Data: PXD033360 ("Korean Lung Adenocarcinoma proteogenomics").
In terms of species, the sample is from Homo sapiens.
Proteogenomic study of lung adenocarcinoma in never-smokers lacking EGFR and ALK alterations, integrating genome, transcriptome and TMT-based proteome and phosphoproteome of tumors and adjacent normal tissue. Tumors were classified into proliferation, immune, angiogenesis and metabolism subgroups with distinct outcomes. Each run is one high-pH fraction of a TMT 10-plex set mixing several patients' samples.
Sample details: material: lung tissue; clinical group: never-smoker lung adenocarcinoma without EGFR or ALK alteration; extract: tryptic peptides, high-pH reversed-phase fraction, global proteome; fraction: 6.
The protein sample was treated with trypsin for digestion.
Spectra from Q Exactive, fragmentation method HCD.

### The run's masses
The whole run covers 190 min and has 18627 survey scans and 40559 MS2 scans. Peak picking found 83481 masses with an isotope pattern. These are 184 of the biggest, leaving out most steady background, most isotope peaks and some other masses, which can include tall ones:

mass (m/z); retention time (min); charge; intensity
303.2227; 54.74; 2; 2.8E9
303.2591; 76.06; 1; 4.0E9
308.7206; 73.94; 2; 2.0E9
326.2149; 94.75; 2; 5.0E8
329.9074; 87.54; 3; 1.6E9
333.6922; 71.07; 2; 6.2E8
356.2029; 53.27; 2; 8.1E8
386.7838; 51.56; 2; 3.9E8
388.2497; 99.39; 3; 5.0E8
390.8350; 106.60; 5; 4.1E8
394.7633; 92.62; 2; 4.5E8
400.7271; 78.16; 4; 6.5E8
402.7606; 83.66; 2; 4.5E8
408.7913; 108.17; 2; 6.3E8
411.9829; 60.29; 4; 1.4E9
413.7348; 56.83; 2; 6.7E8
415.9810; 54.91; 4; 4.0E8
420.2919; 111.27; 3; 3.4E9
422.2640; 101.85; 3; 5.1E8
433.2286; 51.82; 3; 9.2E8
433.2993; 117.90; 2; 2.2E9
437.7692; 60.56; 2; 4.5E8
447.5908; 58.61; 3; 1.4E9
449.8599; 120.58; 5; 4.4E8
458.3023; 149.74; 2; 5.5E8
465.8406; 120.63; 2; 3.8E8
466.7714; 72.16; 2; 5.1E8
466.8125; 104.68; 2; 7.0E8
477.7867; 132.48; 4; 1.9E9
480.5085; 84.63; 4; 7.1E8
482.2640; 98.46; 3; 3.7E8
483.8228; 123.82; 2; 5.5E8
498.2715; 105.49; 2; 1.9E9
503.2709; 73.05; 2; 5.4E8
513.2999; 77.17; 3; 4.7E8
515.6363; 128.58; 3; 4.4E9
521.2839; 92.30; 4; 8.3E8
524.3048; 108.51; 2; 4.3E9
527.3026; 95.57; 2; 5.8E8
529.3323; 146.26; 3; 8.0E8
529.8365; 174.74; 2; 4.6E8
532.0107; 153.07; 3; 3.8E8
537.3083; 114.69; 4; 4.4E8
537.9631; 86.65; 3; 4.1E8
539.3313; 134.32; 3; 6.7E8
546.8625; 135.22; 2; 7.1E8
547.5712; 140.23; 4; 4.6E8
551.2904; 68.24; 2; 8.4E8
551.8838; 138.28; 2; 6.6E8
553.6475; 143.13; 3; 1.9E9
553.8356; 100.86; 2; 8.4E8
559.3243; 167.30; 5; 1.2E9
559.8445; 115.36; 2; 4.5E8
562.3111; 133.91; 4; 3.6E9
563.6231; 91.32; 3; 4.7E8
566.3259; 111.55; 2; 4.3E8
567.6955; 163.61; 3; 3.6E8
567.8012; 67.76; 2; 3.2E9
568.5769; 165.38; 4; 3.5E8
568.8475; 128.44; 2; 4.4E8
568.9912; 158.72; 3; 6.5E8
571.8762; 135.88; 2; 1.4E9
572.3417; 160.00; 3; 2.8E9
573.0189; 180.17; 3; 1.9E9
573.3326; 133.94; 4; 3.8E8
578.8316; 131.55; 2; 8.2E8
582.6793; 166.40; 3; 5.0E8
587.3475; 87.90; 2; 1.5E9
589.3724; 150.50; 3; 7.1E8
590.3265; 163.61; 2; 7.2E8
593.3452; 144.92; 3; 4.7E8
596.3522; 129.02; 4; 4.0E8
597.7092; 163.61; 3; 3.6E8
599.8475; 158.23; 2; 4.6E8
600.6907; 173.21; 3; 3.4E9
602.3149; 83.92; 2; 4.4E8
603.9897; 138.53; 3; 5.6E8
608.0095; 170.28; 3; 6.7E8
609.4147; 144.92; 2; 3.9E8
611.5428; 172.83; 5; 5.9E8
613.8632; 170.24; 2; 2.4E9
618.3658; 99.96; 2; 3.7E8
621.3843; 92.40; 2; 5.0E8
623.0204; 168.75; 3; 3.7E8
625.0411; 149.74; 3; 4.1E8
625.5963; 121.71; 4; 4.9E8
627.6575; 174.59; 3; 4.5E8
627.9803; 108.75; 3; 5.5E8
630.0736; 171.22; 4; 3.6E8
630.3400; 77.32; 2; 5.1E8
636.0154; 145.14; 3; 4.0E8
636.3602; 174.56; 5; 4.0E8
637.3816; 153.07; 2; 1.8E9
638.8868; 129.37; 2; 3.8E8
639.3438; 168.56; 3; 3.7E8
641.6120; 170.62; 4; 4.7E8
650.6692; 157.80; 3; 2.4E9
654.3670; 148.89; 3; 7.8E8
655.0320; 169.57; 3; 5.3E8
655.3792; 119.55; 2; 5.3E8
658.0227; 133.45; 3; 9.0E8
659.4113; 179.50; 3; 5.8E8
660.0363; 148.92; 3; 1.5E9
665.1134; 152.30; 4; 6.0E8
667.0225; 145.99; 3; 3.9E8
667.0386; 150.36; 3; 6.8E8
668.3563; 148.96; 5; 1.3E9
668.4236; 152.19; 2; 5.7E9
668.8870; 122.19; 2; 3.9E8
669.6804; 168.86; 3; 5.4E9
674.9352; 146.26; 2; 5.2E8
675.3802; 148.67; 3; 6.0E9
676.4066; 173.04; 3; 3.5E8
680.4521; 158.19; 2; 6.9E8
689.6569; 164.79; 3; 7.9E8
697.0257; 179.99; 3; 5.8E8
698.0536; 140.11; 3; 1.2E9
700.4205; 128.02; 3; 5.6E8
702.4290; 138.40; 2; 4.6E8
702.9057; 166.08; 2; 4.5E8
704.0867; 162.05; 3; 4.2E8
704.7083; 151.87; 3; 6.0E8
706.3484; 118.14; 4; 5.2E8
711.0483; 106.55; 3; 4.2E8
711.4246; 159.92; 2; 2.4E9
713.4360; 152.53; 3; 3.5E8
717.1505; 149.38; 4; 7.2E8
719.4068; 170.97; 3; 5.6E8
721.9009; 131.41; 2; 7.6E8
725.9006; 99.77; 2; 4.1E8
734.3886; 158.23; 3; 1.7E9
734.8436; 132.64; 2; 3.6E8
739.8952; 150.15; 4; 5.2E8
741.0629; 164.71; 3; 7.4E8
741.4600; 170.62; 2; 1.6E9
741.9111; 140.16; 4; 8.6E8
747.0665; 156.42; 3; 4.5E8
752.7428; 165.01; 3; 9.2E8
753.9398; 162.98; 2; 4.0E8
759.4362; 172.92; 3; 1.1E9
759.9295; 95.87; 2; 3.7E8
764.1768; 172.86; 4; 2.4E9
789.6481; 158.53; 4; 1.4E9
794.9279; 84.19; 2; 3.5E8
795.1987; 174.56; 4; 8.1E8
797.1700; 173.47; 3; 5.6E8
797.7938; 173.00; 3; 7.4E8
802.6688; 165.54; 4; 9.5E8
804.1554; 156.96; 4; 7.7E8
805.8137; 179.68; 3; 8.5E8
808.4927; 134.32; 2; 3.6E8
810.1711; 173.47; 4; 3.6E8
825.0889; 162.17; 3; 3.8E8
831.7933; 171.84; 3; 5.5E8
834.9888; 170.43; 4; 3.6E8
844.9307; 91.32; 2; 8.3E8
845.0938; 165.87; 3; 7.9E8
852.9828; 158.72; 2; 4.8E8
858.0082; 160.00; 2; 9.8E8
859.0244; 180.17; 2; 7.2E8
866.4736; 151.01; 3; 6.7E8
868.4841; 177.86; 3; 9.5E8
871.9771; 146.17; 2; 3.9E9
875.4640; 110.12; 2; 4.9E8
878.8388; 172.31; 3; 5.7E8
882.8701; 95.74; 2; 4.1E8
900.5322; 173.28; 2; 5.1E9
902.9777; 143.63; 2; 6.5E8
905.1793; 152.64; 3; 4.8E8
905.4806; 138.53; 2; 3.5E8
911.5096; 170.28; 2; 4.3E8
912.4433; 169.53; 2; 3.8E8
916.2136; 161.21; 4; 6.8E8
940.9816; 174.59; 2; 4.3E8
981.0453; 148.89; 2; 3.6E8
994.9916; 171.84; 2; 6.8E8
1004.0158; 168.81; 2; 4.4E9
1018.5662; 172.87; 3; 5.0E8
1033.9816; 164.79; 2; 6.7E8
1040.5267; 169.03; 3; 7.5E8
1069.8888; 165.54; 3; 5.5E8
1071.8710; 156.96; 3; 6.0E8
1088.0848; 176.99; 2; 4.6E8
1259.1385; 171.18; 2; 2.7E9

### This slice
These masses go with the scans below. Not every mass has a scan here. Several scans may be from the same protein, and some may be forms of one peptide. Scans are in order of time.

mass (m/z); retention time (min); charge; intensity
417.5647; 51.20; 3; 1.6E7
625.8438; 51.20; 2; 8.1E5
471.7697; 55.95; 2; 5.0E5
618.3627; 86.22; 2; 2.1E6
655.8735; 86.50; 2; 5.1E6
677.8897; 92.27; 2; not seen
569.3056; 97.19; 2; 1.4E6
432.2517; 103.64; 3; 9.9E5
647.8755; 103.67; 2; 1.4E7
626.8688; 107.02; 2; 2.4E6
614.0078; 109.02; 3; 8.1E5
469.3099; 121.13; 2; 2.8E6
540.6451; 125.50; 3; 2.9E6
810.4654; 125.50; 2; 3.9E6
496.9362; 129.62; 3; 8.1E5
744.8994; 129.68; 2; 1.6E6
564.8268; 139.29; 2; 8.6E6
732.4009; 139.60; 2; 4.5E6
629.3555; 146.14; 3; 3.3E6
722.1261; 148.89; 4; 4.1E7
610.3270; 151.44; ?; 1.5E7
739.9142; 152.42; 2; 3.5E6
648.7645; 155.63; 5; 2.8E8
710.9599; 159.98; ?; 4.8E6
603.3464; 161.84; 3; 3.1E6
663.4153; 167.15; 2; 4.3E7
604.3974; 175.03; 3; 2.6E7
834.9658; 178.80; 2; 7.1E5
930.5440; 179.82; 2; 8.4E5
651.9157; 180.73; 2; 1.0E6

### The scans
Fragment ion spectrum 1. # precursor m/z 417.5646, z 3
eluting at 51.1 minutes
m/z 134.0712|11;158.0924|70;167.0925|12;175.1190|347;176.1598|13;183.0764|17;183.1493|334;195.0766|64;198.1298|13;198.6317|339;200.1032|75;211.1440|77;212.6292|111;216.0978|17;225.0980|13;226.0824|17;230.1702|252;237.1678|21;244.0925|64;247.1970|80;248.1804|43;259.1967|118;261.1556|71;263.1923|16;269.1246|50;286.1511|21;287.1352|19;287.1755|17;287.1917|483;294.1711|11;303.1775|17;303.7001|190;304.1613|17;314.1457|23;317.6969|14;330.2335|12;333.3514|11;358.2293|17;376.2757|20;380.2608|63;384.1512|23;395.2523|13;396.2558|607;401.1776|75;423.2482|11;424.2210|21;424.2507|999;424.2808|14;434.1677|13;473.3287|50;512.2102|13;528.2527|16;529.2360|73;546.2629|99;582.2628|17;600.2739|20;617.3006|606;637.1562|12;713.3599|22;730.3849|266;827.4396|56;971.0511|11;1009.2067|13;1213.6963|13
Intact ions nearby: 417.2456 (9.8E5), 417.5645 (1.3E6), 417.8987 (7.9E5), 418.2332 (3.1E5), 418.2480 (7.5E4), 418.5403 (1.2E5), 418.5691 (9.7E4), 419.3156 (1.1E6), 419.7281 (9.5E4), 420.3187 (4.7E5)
What it could be:
1. (tmt)-GHPLAQNER (prob. 99%)
Fragment ions: y(1)-NH3 = 158.0924 | y(1) = 175.1190 | int(PL-CO) = 183.1493 | int(AQ) = 200.1032 | int(PL) = 211.1440 | b(2)(2+) = 212.6292 | int(NE-CO) = 216.0978 | int(NE-H2O) = 226.0824 | intact tag = 230.1702 | int(NE) = 244.0925 | a(1) = 259.1967 | b(3)(2+) = 261.1556 | y(2)-H2O = 286.1511 | y(2)-NH3 = 287.1352 | b(1) = 287.1917 | y(2) = 304.1613 | int(AQN) = 314.1457 | b(4)(2+) = 317.6969 | a(2) = 396.2558 | y(3)-NH3 = 401.1776 | b(2) = 424.2507 | y(4)-H2O = 528.2527 | y(4)-NH3 = 529.2360 | y(4) = 546.2629 | y(5)-NH3 = 600.2739 | y(5) = 617.3006 | y(6)-NH3 = 713.3599 | y(6) = 730.3849 | y(7) = 827.4396

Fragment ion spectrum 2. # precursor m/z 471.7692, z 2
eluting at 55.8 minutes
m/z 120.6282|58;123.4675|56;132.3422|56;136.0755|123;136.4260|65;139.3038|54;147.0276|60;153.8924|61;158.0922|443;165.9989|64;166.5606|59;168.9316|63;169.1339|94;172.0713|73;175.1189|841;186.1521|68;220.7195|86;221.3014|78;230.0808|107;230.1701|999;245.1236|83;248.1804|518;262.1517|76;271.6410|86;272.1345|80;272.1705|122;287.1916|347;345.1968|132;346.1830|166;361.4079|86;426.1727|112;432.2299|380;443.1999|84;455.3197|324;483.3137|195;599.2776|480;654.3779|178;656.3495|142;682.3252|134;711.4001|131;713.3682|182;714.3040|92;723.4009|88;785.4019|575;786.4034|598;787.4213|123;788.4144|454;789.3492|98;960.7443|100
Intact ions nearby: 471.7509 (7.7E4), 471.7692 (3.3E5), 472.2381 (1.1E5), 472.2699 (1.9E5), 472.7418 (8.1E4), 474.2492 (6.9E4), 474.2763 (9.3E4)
What it could be:
1. (tmt)-GPVNGGGR (prob. 85%)
Fragment ions: y(1)-NH3 = 158.0922 | int(GGG) = 172.0713 | y(1) = 175.1189 | intact tag = 230.1701 | y(6)-NH3(2+) = 271.6410 | y(3)-NH3 = 272.1345 | b(1) = 287.1916 | y(4) = 346.1830 | y(5)-NH3 = 443.1999 | a(3) = 455.3197 | b(3) = 483.3137 | b(5) = 654.3779 | y(7) = 656.3495 | b(6) = 711.4001

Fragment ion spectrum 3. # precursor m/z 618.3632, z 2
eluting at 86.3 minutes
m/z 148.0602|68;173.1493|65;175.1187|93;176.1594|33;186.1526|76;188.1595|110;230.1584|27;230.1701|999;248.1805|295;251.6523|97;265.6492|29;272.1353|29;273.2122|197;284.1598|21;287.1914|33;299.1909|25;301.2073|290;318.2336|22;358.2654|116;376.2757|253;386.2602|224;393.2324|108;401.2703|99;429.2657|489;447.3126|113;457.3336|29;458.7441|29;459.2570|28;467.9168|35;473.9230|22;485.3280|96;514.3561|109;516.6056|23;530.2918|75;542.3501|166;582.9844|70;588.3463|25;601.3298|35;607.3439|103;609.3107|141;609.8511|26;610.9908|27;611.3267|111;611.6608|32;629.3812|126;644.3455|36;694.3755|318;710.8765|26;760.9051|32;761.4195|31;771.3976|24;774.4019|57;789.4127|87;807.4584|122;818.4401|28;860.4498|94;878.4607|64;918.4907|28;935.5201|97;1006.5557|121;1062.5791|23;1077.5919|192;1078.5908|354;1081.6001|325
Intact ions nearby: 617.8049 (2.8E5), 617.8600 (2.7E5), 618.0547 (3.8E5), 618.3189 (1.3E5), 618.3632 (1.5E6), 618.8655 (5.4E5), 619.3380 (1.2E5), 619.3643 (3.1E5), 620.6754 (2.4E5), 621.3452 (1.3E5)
What it could be:
1. (tmt)-AQISC(cam)AK(tmt) (prob. 99%)
Fragment ions: intact tag = 230.1701 | a(1) = 273.2122 | b(1) = 301.2073 | y(1)-H2O = 358.2654 | y(1) = 376.2757 | a(2) = 401.2703 | b(2) = 429.2657 | y(2) = 447.3126 | y(6)-H2O(2+) = 459.2570 | a(3) = 514.3561 | b(3) = 542.3501 | y(3) = 607.3439 | prec-NH3(2+) = 609.8511 | b(4) = 629.3812 | y(4) = 694.3755 | a(5) = 761.4195 | b(5)-H2O = 771.3976 | b(5) = 789.4127 | y(5) = 807.4584 | b(6) = 860.4498 | y(6)-NH3 = 918.4907 | y(6) = 935.5201

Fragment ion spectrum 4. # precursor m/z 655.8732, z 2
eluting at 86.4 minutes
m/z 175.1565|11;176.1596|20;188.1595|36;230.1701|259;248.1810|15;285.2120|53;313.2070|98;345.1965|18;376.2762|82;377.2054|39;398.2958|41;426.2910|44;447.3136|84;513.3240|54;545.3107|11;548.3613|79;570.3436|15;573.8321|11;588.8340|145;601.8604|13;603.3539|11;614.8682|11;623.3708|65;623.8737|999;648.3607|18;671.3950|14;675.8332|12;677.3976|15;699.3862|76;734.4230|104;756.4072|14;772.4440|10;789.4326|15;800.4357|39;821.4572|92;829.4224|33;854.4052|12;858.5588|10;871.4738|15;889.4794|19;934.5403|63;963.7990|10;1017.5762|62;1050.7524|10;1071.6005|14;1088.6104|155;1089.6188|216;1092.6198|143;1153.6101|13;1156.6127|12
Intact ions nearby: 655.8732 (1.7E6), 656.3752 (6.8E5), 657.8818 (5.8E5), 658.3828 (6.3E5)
What it could be:
1. (tmt)-M(ox)TVASEAK(tmt) (prob. 90%)
Fragment ions: intact tag = 230.1701 | y(1) = 376.2762 | b(1) = 377.2054 | y(2) = 447.3136 | b(3)-CH4SO = 513.3240 | prec-CH4SO(2+) = 623.8737 | b(4) = 648.3607 | b(5)-CH4SO = 671.3950 | y(5) = 734.4230 | b(6)-CH4SO = 800.4357 | b(7)-CH4SO = 871.4738 | y(7) = 934.5403

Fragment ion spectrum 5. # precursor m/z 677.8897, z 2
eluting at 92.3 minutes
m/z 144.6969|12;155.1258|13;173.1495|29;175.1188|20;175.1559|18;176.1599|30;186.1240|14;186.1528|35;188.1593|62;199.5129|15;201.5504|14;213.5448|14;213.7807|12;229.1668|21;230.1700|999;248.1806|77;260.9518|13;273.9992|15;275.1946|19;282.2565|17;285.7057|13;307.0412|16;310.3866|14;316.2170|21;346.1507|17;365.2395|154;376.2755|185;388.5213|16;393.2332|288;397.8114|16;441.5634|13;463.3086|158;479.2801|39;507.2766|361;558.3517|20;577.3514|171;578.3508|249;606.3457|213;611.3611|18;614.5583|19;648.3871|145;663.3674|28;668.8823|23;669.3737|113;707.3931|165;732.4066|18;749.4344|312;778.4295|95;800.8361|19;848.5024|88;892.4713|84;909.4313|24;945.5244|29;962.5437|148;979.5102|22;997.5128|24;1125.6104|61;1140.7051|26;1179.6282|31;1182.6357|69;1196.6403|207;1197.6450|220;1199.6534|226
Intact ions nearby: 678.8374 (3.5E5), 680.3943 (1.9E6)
What it could be:
1. (tmt)-YNVTANSK(tmt) (prob. 99%)
Fragment ions: intact tag = 230.1700 | a(1) = 365.2395 | y(1) = 376.2755 | b(1) = 393.2332 | y(2) = 463.3086 | a(2) = 479.2801 | b(2) = 507.2766 | y(3) = 577.3514 | a(3) = 578.3508 | b(3) = 606.3457 | y(4) = 648.3871 | prec-H2O(2+) = 668.8823 | prec-NH3(2+) = 669.3737 | b(4) = 707.3931 | y(5)-NH3 = 732.4066 | y(5) = 749.4344 | b(5) = 778.4295 | y(6) = 848.5024 | b(6) = 892.4713 | y(7)-NH3 = 945.5244 | y(7) = 962.5437 | b(7) = 979.5102

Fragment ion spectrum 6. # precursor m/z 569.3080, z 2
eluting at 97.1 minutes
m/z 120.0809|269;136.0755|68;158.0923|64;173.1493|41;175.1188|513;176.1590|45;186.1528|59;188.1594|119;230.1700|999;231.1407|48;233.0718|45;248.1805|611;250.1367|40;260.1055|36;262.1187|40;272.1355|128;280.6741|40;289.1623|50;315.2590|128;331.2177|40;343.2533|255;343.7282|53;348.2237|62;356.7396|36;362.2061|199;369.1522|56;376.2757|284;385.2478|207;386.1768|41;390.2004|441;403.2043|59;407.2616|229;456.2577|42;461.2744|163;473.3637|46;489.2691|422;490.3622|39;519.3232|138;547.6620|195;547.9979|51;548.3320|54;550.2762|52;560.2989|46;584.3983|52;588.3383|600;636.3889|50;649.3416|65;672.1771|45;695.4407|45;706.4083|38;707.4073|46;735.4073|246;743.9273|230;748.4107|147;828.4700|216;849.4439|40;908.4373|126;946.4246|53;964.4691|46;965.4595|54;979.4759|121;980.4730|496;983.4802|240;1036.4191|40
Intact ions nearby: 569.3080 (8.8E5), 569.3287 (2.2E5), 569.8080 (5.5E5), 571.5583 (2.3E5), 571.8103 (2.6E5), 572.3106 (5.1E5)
What it could be:
1. (tmt)-C(cam)VVFNNR (prob. 99%)
Fragment ions: imm F = 120.0809 | y(1)-NH3 = 158.0923 | y(1) = 175.1188 | intact tag = 230.1700 | y(2)-NH3 = 272.1355 | y(2) = 289.1623 | a(1) = 362.2061 | y(3)-NH3 = 386.1768 | b(1) = 390.2004 | y(3) = 403.2043 | a(2) = 461.2744 | b(2) = 489.2691 | y(4) = 550.2762 | prec-H2O(2+) = 560.2989 | b(3) = 588.3383 | y(5) = 649.3416 | a(4) = 707.4073 | b(4) = 735.4073 | y(6) = 748.4107 | b(5) = 849.4439

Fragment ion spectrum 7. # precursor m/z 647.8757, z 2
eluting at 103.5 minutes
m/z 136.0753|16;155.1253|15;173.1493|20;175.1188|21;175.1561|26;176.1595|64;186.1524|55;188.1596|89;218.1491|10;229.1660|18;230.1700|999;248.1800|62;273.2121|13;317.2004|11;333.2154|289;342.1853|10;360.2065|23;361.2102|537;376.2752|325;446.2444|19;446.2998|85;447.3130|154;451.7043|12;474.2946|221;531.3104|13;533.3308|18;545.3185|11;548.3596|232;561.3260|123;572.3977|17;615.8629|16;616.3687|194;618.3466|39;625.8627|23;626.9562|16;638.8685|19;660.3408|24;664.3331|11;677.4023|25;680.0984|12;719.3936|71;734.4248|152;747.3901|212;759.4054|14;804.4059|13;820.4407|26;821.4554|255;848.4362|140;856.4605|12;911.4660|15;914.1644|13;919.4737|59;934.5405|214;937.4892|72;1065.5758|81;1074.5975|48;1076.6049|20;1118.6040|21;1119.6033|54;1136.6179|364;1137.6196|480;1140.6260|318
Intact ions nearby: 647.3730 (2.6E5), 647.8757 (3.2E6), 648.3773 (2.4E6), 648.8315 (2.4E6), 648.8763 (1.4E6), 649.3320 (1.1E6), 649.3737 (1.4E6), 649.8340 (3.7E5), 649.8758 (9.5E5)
Relative to scan 4, this peptide measures about 15.99 Da lighter. The peaks in common include that scan's y(1), y(2), y(5) and y(7). Moved by the same mass: scan 4's b(1) to 361.2102.
What it could be:
1. (tmt)-MTVASEAK(tmt) (prob. 90%)
Fragment ions: intact tag = 230.1700 | a(1) = 333.2154 | b(1) = 361.2102 | y(1) = 376.2752 | y(2) = 447.3130 | a(3) = 533.3308 | b(3) = 561.3260 | prec-H2O(2+) = 638.8685 | b(5) = 719.3936 | y(5) = 734.4248 | a(6) = 820.4407 | b(6) = 848.4362 | b(7) = 919.4737 | y(7) = 934.5405

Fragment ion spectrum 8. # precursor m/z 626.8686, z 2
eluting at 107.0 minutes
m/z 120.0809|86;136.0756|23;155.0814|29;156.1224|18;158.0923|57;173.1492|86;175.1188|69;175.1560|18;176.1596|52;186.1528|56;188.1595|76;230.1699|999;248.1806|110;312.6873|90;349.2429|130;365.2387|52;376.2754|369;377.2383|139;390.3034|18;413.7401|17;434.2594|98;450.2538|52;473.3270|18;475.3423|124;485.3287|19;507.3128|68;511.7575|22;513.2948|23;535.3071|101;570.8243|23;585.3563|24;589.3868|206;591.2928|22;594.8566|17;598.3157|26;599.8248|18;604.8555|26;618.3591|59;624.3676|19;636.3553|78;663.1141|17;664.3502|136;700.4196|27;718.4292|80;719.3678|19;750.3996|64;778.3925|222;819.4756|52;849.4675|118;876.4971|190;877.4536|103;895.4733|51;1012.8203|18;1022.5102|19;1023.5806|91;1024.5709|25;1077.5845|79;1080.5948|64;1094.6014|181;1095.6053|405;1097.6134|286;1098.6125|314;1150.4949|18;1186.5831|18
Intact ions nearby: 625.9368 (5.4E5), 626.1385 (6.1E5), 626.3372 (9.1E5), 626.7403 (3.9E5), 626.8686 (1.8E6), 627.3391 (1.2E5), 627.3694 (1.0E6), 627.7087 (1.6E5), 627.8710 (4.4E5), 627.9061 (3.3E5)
What it could be:
1. (tmt)-FGTENVK(tmt) (prob. 99%)
Fragment ions: imm F = 120.0809 | intact tag = 230.1699 | a(1) = 349.2429 | y(1) = 376.2754 | b(1) = 377.2383 | b(2) = 434.2594 | y(2) = 475.3423 | a(3) = 507.3128 | b(3) = 535.3071 | y(3) = 589.3868 | prec-NH3(2+) = 618.3591 | a(4) = 636.3553 | b(4) = 664.3502 | y(4)-H2O = 700.4196 | y(4) = 718.4292 | a(5) = 750.3996 | b(5) = 778.3925 | y(5) = 819.4756 | a(6) = 849.4675 | y(6) = 876.4971 | b(6) = 877.4536

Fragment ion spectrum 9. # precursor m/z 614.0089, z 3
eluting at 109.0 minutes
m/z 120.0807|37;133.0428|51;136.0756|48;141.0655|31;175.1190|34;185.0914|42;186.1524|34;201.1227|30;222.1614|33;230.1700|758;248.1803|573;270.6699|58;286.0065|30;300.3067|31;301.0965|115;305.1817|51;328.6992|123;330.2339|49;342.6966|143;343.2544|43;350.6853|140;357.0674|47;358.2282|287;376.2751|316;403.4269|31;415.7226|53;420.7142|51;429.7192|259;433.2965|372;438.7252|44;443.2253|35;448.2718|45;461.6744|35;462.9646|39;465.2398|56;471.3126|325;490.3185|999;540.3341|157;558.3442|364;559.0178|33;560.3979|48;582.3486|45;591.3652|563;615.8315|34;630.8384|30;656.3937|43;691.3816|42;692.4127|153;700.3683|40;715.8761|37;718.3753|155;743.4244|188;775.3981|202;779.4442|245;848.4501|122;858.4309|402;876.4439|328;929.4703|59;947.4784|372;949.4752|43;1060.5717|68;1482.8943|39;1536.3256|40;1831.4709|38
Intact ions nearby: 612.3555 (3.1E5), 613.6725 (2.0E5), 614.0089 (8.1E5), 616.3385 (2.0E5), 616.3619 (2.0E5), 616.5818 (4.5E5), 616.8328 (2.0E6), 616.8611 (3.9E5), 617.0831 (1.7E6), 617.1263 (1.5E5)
What it could be:
1. (tmt)-QLSC(cam)GTALSTTGGK(tmt) selected as M+1 (prob. 99%)
Fragment ions: imm C(cam) = 133.0428 | int(LS) = 201.1227 | intact tag = 230.1700 | a(1) = 330.2339 | b(1) = 358.2282 | y(1) = 376.2751 | y(2) = 433.2965 | b(2) = 471.3126 | y(3) = 490.3185 | b(3)-H2O = 540.3341 | b(3) = 558.3442 | y(4) = 591.3652 | y(5) = 692.4127 | b(4)-H2O = 700.3683 | b(4) = 718.3753 | b(5) = 775.3981 | y(6) = 779.4442 | a(6) = 848.4501 | b(6)-H2O = 858.4309 | b(6) = 876.4439 | b(7)-H2O = 929.4703 | b(7) = 947.4784 | b(8) = 1060.5717

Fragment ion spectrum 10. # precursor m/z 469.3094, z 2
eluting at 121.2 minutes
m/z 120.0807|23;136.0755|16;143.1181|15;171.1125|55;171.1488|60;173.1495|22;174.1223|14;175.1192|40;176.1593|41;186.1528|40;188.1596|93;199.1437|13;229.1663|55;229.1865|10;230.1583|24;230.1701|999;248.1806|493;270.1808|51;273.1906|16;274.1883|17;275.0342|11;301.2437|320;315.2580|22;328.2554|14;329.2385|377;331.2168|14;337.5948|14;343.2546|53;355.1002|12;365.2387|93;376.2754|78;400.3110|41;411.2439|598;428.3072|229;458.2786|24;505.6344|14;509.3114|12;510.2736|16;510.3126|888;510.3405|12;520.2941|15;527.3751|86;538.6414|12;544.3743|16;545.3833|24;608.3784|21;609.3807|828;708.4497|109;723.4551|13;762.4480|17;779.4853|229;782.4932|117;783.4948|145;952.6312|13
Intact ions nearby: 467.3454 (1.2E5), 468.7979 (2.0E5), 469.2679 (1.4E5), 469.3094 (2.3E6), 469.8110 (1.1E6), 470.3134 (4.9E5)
What it could be: unassigned

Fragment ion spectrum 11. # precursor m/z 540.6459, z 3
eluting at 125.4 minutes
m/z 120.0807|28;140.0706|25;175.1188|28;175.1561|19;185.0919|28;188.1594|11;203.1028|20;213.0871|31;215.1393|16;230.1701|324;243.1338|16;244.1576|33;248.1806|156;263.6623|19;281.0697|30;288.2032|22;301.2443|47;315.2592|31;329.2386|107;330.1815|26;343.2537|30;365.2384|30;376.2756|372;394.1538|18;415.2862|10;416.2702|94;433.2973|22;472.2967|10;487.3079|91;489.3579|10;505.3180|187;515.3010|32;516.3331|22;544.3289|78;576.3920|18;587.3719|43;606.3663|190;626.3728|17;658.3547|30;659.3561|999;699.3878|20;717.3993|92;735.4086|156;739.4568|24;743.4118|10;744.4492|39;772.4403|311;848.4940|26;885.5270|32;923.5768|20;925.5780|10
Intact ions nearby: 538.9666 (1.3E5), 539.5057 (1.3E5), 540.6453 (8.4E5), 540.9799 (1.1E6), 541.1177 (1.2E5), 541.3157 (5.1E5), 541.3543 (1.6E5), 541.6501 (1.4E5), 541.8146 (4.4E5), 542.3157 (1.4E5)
What it could be:
1. (tmt)-VSQDLIETEK(tmt) (prob. 99%)
Fragment ions: int(IE-CO) = 215.1393 | intact tag = 230.1701 | int(IE) = 243.1338 | y(2)-H2O(2+) = 244.1576 | a(1) = 301.2443 | b(1) = 329.2386 | y(1) = 376.2756 | b(2) = 416.2702 | y(2)-H2O = 487.3079 | y(2) = 505.3180 | a(3) = 516.3331 | b(3) = 544.3289 | y(3) = 606.3663 | b(4) = 659.3561 | y(4)-H2O = 717.3993 | y(4) = 735.4086 | a(5) = 744.4492 | b(5) = 772.4403 | y(5) = 848.4940 | b(6) = 885.5270

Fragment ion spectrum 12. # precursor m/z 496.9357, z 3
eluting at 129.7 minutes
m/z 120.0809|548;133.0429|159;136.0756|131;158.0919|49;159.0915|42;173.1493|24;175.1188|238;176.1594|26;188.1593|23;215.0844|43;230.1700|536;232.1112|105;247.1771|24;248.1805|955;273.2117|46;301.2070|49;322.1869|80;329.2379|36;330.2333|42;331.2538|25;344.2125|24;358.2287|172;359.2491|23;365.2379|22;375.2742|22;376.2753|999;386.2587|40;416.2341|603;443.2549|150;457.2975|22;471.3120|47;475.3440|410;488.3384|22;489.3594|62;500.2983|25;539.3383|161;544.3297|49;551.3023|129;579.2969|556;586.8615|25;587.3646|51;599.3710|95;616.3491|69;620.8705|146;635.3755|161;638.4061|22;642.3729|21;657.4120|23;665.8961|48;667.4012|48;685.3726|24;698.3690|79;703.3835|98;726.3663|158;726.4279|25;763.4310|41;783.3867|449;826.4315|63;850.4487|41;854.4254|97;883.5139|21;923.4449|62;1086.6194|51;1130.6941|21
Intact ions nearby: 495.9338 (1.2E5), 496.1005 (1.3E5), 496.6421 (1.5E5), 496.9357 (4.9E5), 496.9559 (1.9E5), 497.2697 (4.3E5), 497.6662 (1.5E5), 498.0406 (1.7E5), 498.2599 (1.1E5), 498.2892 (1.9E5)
What it could be:
1. (tmt)-ADYFGAC(cam)VK(tmt) (prob. 99%)
Fragment ions: imm F = 120.0809 | imm C(cam) = 133.0429 | imm Y = 136.0756 | intact tag = 230.1700 | a(1) = 273.2117 | b(1) = 301.2070 | y(1)-NH3 = 359.2491 | y(1) = 376.2753 | b(2) = 416.2341 | y(2) = 475.3440 | a(3) = 551.3023 | b(3) = 579.2969 | y(3) = 635.3755 | a(4) = 698.3690 | b(4) = 726.3663 | y(5) = 763.4310 | b(5) = 783.3867 | a(6) = 826.4315 | b(6) = 854.4254

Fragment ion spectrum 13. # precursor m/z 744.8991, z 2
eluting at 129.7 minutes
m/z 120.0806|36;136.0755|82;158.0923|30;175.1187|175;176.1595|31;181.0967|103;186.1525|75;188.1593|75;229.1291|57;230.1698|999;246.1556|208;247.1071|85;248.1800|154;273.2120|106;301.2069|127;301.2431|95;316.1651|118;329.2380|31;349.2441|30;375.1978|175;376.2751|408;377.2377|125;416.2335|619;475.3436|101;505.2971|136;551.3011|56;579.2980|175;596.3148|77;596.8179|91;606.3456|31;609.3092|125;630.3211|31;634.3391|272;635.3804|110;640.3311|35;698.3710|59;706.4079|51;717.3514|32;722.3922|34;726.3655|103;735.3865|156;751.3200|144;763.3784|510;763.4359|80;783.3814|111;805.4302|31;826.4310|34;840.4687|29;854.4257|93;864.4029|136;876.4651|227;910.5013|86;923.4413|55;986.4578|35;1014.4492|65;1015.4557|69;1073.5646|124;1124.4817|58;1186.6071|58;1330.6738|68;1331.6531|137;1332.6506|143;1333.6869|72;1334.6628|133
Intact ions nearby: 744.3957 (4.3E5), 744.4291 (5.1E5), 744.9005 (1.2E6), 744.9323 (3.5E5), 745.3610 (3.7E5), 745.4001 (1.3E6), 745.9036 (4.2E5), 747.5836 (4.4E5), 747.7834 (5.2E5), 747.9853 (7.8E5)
The same neutral mass as scan 12, in a different charge state and at about the same time. Recurring here: that scan's b(3), b(4), b(5), b(6), y(1), y(2), y(3) and y(5).
What it could be:
1. (tmt)-ADYFGAC(cam)VK(tmt) (prob. 99%)
Fragment ions: imm F = 120.0806 | imm Y = 136.0755 | intact tag = 230.1698 | a(1) = 273.2120 | b(1) = 301.2069 | y(1) = 376.2751 | b(2) = 416.2335 | y(2) = 475.3436 | a(3) = 551.3011 | b(3) = 579.2980 | y(3) = 635.3804 | a(4) = 698.3710 | y(4) = 706.4079 | b(4) = 726.3655 | y(5) = 763.4359 | b(5) = 783.3814 | a(6) = 826.4310 | b(6) = 854.4257 | y(6) = 910.5013 | a(7) = 986.4578 | b(7) = 1014.4492 | b(7)+i = 1015.4557 | y(7) = 1073.5646

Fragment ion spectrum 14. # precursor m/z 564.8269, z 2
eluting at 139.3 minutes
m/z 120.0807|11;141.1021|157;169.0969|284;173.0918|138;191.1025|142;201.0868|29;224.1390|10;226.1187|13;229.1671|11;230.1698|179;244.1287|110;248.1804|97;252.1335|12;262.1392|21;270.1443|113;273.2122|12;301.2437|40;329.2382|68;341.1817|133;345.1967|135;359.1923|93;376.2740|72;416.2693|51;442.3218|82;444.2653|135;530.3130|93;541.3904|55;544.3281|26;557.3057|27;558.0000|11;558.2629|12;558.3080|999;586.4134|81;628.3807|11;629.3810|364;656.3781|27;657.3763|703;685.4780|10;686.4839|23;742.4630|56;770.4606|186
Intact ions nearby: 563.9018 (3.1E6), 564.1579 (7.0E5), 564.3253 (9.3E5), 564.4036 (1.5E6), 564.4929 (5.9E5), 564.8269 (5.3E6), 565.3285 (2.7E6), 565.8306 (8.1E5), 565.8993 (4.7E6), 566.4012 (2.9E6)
What it could be:
1. (tmt)-DVNVIPATA (prob. 99%)
Fragment ions: int(PA-CO) = 141.1021 | int(PA) = 169.0969 | y(2)-H2O = 173.0918 | y(2) = 191.1025 | intact tag = 230.1698 | y(3)-H2O = 244.1287 | int(PAT-H2O) = 252.1335 | y(3) = 262.1392 | int(PAT) = 270.1443 | y(4)-H2O = 341.1817 | b(1) = 345.1967 | y(4) = 359.1923 | a(2) = 416.2693 | b(2) = 444.2653 | a(3) = 530.3130 | b(3) = 558.3080 | a(4) = 629.3810 | b(4) = 657.3763 | a(5) = 742.4630 | b(5) = 770.4606

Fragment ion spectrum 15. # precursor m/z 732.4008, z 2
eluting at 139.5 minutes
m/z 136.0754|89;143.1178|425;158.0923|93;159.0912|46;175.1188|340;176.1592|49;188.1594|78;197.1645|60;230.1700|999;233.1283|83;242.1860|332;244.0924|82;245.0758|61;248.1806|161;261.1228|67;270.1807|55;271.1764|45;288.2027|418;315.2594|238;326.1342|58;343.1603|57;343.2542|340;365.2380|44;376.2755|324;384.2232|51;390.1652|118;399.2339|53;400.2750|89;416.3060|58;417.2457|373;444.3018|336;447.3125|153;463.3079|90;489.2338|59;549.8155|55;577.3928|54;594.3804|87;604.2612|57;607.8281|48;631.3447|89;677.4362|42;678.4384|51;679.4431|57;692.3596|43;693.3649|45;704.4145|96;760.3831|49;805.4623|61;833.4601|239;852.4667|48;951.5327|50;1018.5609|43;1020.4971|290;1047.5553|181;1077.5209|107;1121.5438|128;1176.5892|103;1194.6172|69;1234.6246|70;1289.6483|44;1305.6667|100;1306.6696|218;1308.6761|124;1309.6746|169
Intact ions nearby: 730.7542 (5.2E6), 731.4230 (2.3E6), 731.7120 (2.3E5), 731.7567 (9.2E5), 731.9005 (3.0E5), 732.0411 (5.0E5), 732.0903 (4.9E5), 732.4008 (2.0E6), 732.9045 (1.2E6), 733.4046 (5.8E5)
What it could be:
1. (tmt)-LTPYEVDELR (prob. 99%)
Fragment ions: imm Y = 136.0754 | y(1)-NH3 = 158.0923 | y(1) = 175.1188 | intact tag = 230.1700 | int(PY-CO) = 233.1283 | int(DE) = 245.0758 | int(PY) = 261.1228 | y(2)-NH3 = 271.1764 | y(2) = 288.2027 | a(1) = 315.2594 | b(1) = 343.2542 | int(PYE) = 390.1652 | y(3)-H2O = 399.2339 | a(2) = 416.3060 | y(3) = 417.2457 | b(2) = 444.3018 | int(PYEV) = 489.2338 | int(PYEVD) = 604.2612 | y(5) = 631.3447 | b(4) = 704.4145 | y(6) = 760.3831 | a(5) = 805.4623 | b(5) = 833.4601 | y(8) = 1020.4971 | b(7) = 1047.5553 | y(9) = 1121.5438 | b(8) = 1176.5892

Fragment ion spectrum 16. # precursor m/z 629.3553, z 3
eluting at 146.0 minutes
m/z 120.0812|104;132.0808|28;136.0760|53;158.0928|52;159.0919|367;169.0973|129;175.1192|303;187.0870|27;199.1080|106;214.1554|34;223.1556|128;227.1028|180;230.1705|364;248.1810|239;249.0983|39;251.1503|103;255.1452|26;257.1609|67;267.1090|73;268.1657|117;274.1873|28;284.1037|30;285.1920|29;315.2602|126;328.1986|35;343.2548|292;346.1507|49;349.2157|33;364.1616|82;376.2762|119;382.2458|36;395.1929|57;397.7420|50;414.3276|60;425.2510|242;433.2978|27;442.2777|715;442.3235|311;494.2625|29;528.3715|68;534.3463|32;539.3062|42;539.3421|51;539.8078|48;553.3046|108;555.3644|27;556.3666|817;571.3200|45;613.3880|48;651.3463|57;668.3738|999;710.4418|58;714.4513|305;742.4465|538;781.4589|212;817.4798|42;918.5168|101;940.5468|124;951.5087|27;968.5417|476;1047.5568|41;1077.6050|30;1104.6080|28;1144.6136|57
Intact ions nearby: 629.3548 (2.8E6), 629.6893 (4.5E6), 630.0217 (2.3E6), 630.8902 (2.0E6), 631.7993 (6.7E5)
What it could be:
1. (tmt)-LVNWPEHLPEPAVR (prob. 99%)
Fragment ions: y(1)-NH3 = 158.0928 | imm W = 159.0919 | int(PA) = 169.0973 | y(1) = 175.1192 | int(PE-CO) = 199.1080 | int(HL-CO) = 223.1556 | int(PE) = 227.1028 | intact tag = 230.1705 | int(EH-H2O) = 249.0983 | int(HL) = 251.1503 | y(2)-NH3 = 257.1609 | int(EH) = 267.1090 | int(PAV) = 268.1657 | y(2) = 274.1873 | a(1) = 315.2602 | y(3)-NH3 = 328.1986 | b(1) = 343.2548 | int(PEH-H2O) = 346.1507 | int(PEH) = 364.1616 | int(PEPA) = 395.1929 | a(2) = 414.3276 | y(4)-NH3 = 425.2510 | y(4) = 442.2777 | b(2) = 442.3235 | int(PEPAV) = 494.2625 | a(3) = 528.3715 | b(3)-NH3 = 539.3421 | b(7)(2+) = 553.3046 | b(3) = 556.3666 | y(5) = 571.3200 | y(6)-NH3 = 651.3463 | y(6) = 668.3738 | a(4) = 714.4513 | b(4) = 742.4465 | y(7) = 781.4589 | y(8) = 918.5168 | a(6) = 940.5468 | b(6)-NH3 = 951.5087 | b(6) = 968.5417 | y(9) = 1047.5568 | y(10) = 1144.6136

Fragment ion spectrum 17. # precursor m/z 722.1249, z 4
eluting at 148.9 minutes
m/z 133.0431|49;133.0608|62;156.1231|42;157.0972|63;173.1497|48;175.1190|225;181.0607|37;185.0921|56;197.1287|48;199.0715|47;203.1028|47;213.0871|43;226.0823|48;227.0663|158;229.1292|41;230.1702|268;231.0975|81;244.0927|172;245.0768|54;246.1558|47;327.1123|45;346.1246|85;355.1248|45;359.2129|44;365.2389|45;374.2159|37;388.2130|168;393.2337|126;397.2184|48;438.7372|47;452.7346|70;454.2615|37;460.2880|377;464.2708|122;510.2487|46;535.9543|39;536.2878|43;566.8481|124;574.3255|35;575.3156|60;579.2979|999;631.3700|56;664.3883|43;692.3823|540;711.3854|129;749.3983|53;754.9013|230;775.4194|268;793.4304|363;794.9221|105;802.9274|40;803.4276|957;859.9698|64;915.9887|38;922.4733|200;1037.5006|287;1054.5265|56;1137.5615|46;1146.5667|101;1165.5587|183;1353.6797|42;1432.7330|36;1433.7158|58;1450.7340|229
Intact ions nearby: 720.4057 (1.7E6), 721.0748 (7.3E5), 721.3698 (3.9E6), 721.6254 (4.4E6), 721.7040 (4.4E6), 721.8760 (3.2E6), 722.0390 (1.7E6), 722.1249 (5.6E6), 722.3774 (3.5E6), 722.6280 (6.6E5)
What it could be: unassigned

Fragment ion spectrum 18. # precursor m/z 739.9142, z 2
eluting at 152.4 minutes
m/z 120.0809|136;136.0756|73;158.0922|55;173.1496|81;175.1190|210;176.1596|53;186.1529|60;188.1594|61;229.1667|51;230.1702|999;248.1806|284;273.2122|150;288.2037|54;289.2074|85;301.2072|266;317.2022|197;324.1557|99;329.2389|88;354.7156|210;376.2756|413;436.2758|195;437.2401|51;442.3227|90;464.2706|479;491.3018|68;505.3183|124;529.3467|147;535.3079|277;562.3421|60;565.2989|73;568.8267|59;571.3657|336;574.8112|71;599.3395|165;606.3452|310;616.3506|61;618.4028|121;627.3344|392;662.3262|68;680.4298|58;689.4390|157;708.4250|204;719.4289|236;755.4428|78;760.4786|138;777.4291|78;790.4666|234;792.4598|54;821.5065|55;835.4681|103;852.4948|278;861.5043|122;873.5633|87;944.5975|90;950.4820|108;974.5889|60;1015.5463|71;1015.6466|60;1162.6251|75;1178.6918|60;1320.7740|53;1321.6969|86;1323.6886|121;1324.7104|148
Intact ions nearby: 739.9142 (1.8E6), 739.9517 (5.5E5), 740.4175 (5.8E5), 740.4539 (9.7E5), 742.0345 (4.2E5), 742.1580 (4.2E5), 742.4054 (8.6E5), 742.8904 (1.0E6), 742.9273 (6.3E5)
What it could be:
1. (tmt)-SFYPPELQLR (prob. 99%)
Fragment ions: imm F = 120.0809 | imm Y = 136.0756 | y(1)-NH3 = 158.0922 | y(1) = 175.1190 | intact tag = 230.1702 | y(2) = 288.2037 | a(1) = 289.2074 | b(1) = 317.2022 | int(PPE) = 324.1557 | a(2) = 436.2758 | int(PPEL) = 437.2401 | b(2) = 464.2706 | y(4) = 529.3467 | int(PPELQ) = 565.2989 | a(3) = 599.3395 | b(3) = 627.3344 | y(6) = 755.4428 | y(7)-NH3 = 835.4681 | y(7) = 852.4948 | b(6) = 950.4820 | y(9) = 1162.6251

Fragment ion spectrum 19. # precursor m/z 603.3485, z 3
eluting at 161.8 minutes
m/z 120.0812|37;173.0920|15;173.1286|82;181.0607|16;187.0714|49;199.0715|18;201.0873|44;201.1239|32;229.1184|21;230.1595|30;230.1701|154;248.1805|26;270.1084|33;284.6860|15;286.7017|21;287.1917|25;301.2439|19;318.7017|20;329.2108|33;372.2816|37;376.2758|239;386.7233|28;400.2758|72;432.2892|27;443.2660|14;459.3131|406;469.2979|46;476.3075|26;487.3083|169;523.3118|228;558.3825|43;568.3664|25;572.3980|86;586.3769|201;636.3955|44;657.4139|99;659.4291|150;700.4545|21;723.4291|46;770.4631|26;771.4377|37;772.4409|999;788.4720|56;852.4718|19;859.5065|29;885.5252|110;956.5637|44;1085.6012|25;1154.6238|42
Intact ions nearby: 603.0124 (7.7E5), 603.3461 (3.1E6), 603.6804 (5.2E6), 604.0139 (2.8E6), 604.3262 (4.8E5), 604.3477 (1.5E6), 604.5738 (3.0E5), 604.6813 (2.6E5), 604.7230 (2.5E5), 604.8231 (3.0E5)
What it could be:
1. (tmt)-GLSVADLAESIM(ox)K(tmt) (prob. 99%)
Fragment ions: int(AE-CO) = 173.0920 | int(LS-CO) = 173.1286 | int(AD) = 187.0714 | int(AE) = 201.0873 | int(LS) = 201.1239 | int(DL) = 229.1184 | intact tag = 230.1701 | y(3)-CH4SO(2+) = 286.7017 | b(1) = 287.1917 | y(3)(2+) = 318.7017 | a(2) = 372.2816 | y(1) = 376.2758 | b(2) = 400.2758 | a(3) = 459.3131 | b(3)-H2O = 469.2979 | b(3) = 487.3083 | y(2) = 523.3118 | a(4) = 558.3825 | b(4)-H2O = 568.3664 | y(3)-CH4SO = 572.3980 | b(4) = 586.3769 | y(3) = 636.3955 | b(5) = 657.4139 | y(4)-CH4SO = 659.4291 | y(4) = 723.4291 | b(6) = 772.4409 | y(5)-CH4SO = 788.4720 | y(5) = 852.4718 | y(6)-CH4SO = 859.5065 | b(7) = 885.5252 | b(8) = 956.5637 | b(9) = 1085.6012 | b(10)-H2O = 1154.6238

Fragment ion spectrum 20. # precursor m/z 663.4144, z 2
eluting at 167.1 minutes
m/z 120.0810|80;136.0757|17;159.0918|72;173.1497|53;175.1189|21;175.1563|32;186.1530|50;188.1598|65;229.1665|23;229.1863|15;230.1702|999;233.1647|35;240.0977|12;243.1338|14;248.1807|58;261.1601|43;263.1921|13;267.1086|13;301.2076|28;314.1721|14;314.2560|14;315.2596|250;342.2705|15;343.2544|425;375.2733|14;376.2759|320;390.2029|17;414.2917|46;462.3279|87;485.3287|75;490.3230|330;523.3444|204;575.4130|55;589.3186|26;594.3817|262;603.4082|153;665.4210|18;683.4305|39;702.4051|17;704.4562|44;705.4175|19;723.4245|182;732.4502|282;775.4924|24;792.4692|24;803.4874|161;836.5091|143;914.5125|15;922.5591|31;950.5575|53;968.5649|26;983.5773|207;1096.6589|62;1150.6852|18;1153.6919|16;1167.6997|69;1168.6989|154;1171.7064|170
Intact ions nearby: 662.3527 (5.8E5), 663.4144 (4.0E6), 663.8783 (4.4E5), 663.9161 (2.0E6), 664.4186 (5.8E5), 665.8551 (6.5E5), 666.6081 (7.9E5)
What it could be:
1. (tmt)-LFLEAFK(tmt) (prob. 99%)
Fragment ions: imm F = 120.0810 | intact tag = 230.1702 | int(FL-CO) = 233.1647 | int(LE) = 243.1338 | int(FL) = 261.1601 | int(LEA) = 314.1721 | a(1) = 315.2596 | b(1) = 343.2544 | y(1) = 376.2759 | int(FLE) = 390.2029 | a(2) = 462.3279 | b(2) = 490.3230 | y(2) = 523.3444 | a(3) = 575.4130 | y(3) = 594.3817 | b(3) = 603.4082 | a(4) = 704.4562 | y(4)-H2O = 705.4175 | y(4) = 723.4245 | b(4) = 732.4502 | a(5) = 775.4924 | b(5) = 803.4874 | y(5) = 836.5091 | a(6) = 922.5591 | b(6) = 950.5575 | y(6) = 983.5773

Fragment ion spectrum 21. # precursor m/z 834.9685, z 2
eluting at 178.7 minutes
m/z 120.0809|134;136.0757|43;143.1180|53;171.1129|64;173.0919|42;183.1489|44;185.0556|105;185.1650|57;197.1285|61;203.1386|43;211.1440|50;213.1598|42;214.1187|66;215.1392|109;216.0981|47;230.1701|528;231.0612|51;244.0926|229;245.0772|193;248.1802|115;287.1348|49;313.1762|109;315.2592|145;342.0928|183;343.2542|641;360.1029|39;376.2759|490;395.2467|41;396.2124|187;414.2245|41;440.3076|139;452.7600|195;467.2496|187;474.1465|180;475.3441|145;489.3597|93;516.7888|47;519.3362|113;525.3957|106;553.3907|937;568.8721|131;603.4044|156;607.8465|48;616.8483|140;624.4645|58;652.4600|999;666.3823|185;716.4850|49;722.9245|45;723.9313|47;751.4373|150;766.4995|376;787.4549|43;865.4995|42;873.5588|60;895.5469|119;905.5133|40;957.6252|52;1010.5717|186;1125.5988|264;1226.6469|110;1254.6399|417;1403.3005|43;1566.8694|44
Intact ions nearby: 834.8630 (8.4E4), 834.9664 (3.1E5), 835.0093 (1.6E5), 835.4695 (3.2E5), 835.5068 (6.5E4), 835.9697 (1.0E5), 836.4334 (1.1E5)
What it could be:
1. (tmt)-LPIVNEDDELVAI (prob. 99%)
Fragment ions: int(VA-CO) = 143.1180 | int(VA) = 171.1129 | int(PI-CO) = 183.1489 | int(IV-CO) = 185.1650 | y(2) = 203.1386 | int(PI) = 211.1440 | int(IV) = 213.1598 | int(VN) = 214.1187 | int(NE-CO) = 216.0981 | intact tag = 230.1701 | int(DD) = 231.0612 | int(NE) = 244.0926 | int(ED) = 245.0772 | a(1) = 315.2592 | int(EDD-H2O) = 342.0928 | b(1) = 343.2542 | int(EDD) = 360.1029 | b(2) = 440.3076 | int(NEDD) = 474.1465 | a(3) = 525.3957 | b(3) = 553.3907 | a(4) = 624.4645 | b(4) = 652.4600 | b(5) = 766.4995 | b(6) = 895.5469 | b(7) = 1010.5717 | b(8) = 1125.5988 | a(9) = 1226.6469 | b(9) = 1254.6399

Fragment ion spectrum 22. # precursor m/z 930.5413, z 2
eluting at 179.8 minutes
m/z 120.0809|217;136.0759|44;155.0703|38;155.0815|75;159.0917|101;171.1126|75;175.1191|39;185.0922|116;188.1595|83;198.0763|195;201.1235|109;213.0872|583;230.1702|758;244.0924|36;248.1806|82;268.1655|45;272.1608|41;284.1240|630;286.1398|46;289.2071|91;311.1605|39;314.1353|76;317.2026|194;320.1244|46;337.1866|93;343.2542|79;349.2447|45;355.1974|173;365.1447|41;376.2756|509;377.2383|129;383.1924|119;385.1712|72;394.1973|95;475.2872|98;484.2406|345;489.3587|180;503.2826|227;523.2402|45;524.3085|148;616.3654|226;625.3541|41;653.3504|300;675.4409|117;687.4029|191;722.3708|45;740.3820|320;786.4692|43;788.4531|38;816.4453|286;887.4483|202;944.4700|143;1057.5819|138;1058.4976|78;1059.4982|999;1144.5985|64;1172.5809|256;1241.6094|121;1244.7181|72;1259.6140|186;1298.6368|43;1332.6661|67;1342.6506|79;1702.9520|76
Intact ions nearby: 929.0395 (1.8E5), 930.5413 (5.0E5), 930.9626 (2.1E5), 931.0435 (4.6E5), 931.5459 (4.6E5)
What it could be:
1. (tmt)-SWLAELQQWLK(tmt) (prob. 99%)
Fragment ions: imm W = 159.0917 | intact tag = 230.1702 | a(1) = 289.2071 | b(1) = 317.2026 | y(1) = 376.2756 | a(2) = 475.2872 | y(2) = 489.3587 | b(2) = 503.2826 | b(3) = 616.3654 | y(3) = 675.4409 | b(4) = 687.4029 | y(4)-NH3 = 786.4692 | a(5) = 788.4531 | b(5) = 816.4453 | b(7) = 1057.5819 | y(8) = 1244.7181

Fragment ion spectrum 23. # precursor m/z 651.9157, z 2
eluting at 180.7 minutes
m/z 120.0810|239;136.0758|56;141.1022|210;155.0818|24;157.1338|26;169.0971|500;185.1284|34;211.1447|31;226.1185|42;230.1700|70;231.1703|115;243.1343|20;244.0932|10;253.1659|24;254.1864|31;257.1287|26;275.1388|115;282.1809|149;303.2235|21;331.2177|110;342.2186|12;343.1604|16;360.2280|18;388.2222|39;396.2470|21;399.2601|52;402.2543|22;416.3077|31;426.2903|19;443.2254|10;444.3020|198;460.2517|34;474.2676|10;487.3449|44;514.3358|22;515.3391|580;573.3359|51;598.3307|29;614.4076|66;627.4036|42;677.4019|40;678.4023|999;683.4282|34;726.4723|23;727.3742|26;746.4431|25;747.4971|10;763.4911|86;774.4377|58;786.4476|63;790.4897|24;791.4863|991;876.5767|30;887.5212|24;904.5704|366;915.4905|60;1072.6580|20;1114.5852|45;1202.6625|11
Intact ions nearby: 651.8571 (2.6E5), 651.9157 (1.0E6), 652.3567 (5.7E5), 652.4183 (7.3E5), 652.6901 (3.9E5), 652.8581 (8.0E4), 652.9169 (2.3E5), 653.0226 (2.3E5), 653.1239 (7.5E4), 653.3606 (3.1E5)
What it could be:
1. (tmt)-TLAYLLPAIV (prob. 99%)
Fragment ions: imm Y = 136.0758 | int(PA-CO) = 141.1022 | int(LA-CO) = 157.1338 | int(PA) = 169.0971 | int(LA) = 185.1284 | int(LP) = 211.1447 | intact tag = 230.1700 | y(2) = 231.1703 | int(LPA) = 282.1809 | a(1) = 303.2235 | b(1) = 331.2177 | y(4) = 399.2601 | a(2) = 416.3077 | b(2)-H2O = 426.2903 | b(2) = 444.3020 | a(3) = 487.3449 | b(3) = 515.3391 | b(4) = 678.4023 | a(5) = 763.4911 | b(5) = 791.4863 | a(6) = 876.5767 | b(6) = 904.5704 | b(8) = 1072.6580

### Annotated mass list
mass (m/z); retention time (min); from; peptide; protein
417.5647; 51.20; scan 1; (tmt)-GHPLAQNER; SNX12 (or a close relative)
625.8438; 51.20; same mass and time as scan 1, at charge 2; (tmt)-GHPLAQNER; SNX12 (or a close relative)
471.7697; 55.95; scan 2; (tmt)-GPVNGGGR; LIMD1
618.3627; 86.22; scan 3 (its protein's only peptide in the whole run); (tmt)-AQISC(cam)AK(tmt); MED29 (rests on one peptide)
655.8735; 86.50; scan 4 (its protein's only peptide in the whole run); (tmt)-M(ox)TVASEAK(tmt); FAN1 (rests on one peptide)
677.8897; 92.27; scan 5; (tmt)-YNVTANSK(tmt); LDHA
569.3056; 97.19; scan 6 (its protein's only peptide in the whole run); (tmt)-C(cam)VVFNNR; ABHD3 (rests on one peptide)
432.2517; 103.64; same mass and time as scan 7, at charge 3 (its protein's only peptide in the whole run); (tmt)-MTVASEAK(tmt); FAN1 (rests on one peptide)
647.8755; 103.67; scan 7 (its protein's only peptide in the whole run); (tmt)-MTVASEAK(tmt); FAN1 (rests on one peptide)
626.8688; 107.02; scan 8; (tmt)-FGTENVK(tmt); DOCK11
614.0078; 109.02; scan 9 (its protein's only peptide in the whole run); (tmt)-QLSC(cam)GTALSTTGGK(tmt) selected as M+1; CD163L1 (rests on one peptide)
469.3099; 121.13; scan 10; unlabelled; -
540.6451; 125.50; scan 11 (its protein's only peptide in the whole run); (tmt)-VSQDLIETEK(tmt); IKBIP (rests on one peptide)
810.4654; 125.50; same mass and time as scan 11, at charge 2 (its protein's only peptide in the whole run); (tmt)-VSQDLIETEK(tmt); IKBIP (rests on one peptide)
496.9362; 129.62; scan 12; (tmt)-ADYFGAC(cam)VK(tmt); LIMD1
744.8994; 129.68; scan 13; (tmt)-ADYFGAC(cam)VK(tmt); LIMD1
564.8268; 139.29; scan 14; (tmt)-DVNVIPATA; FCGRT
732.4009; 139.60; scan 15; (tmt)-LTPYEVDELR; DDX17
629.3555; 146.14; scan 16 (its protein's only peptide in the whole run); (tmt)-LVNWPEHLPEPAVR; MMP28 (rests on one peptide)
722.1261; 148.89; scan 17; unlabelled; -
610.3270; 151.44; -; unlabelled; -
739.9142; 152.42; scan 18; (tmt)-SFYPPELQLR; FCGRT
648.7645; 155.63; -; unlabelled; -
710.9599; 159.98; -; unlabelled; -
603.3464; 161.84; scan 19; (tmt)-GLSVADLAESIM(ox)K(tmt); LDHA
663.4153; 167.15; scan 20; (tmt)-LFLEAFK(tmt); FCGRT
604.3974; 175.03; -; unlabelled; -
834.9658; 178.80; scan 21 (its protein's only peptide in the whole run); (tmt)-LPIVNEDDELVAI; IMPDH2 (rests on one peptide)
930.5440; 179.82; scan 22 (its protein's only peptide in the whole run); (tmt)-SWLAELQQWLK(tmt); CD14 (rests on one peptide)
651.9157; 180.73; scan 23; (tmt)-TLAYLLPAIV; DDX17

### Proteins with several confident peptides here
- Scans 2, 12 and 13: 2 peptides of LIM domain-containing protein 1 (LIMD1, Q9UGP4). These scans cover residues 76-83 and 466-474 of its 676 residues.
- Scans 5 and 19: 2 peptides of L-lactate dehydrogenase A chain (LDHA, P00338). These scans cover residues 83-90 and 253-265 of its 332 residues.
- Scans 14, 18 and 20: 3 peptides of IgG receptor FcRn large subunit p51 (FCGRT, P55899). These scans cover residues 97-103, 225-234 and 357-365 of its 365 residues.
- Scans 15 and 23: 2 peptides of Probable ATP-dependent RNA helicase DDX17 (DDX17, Q92841). These scans cover residues 144-153 and 222-231 of its 729 residues.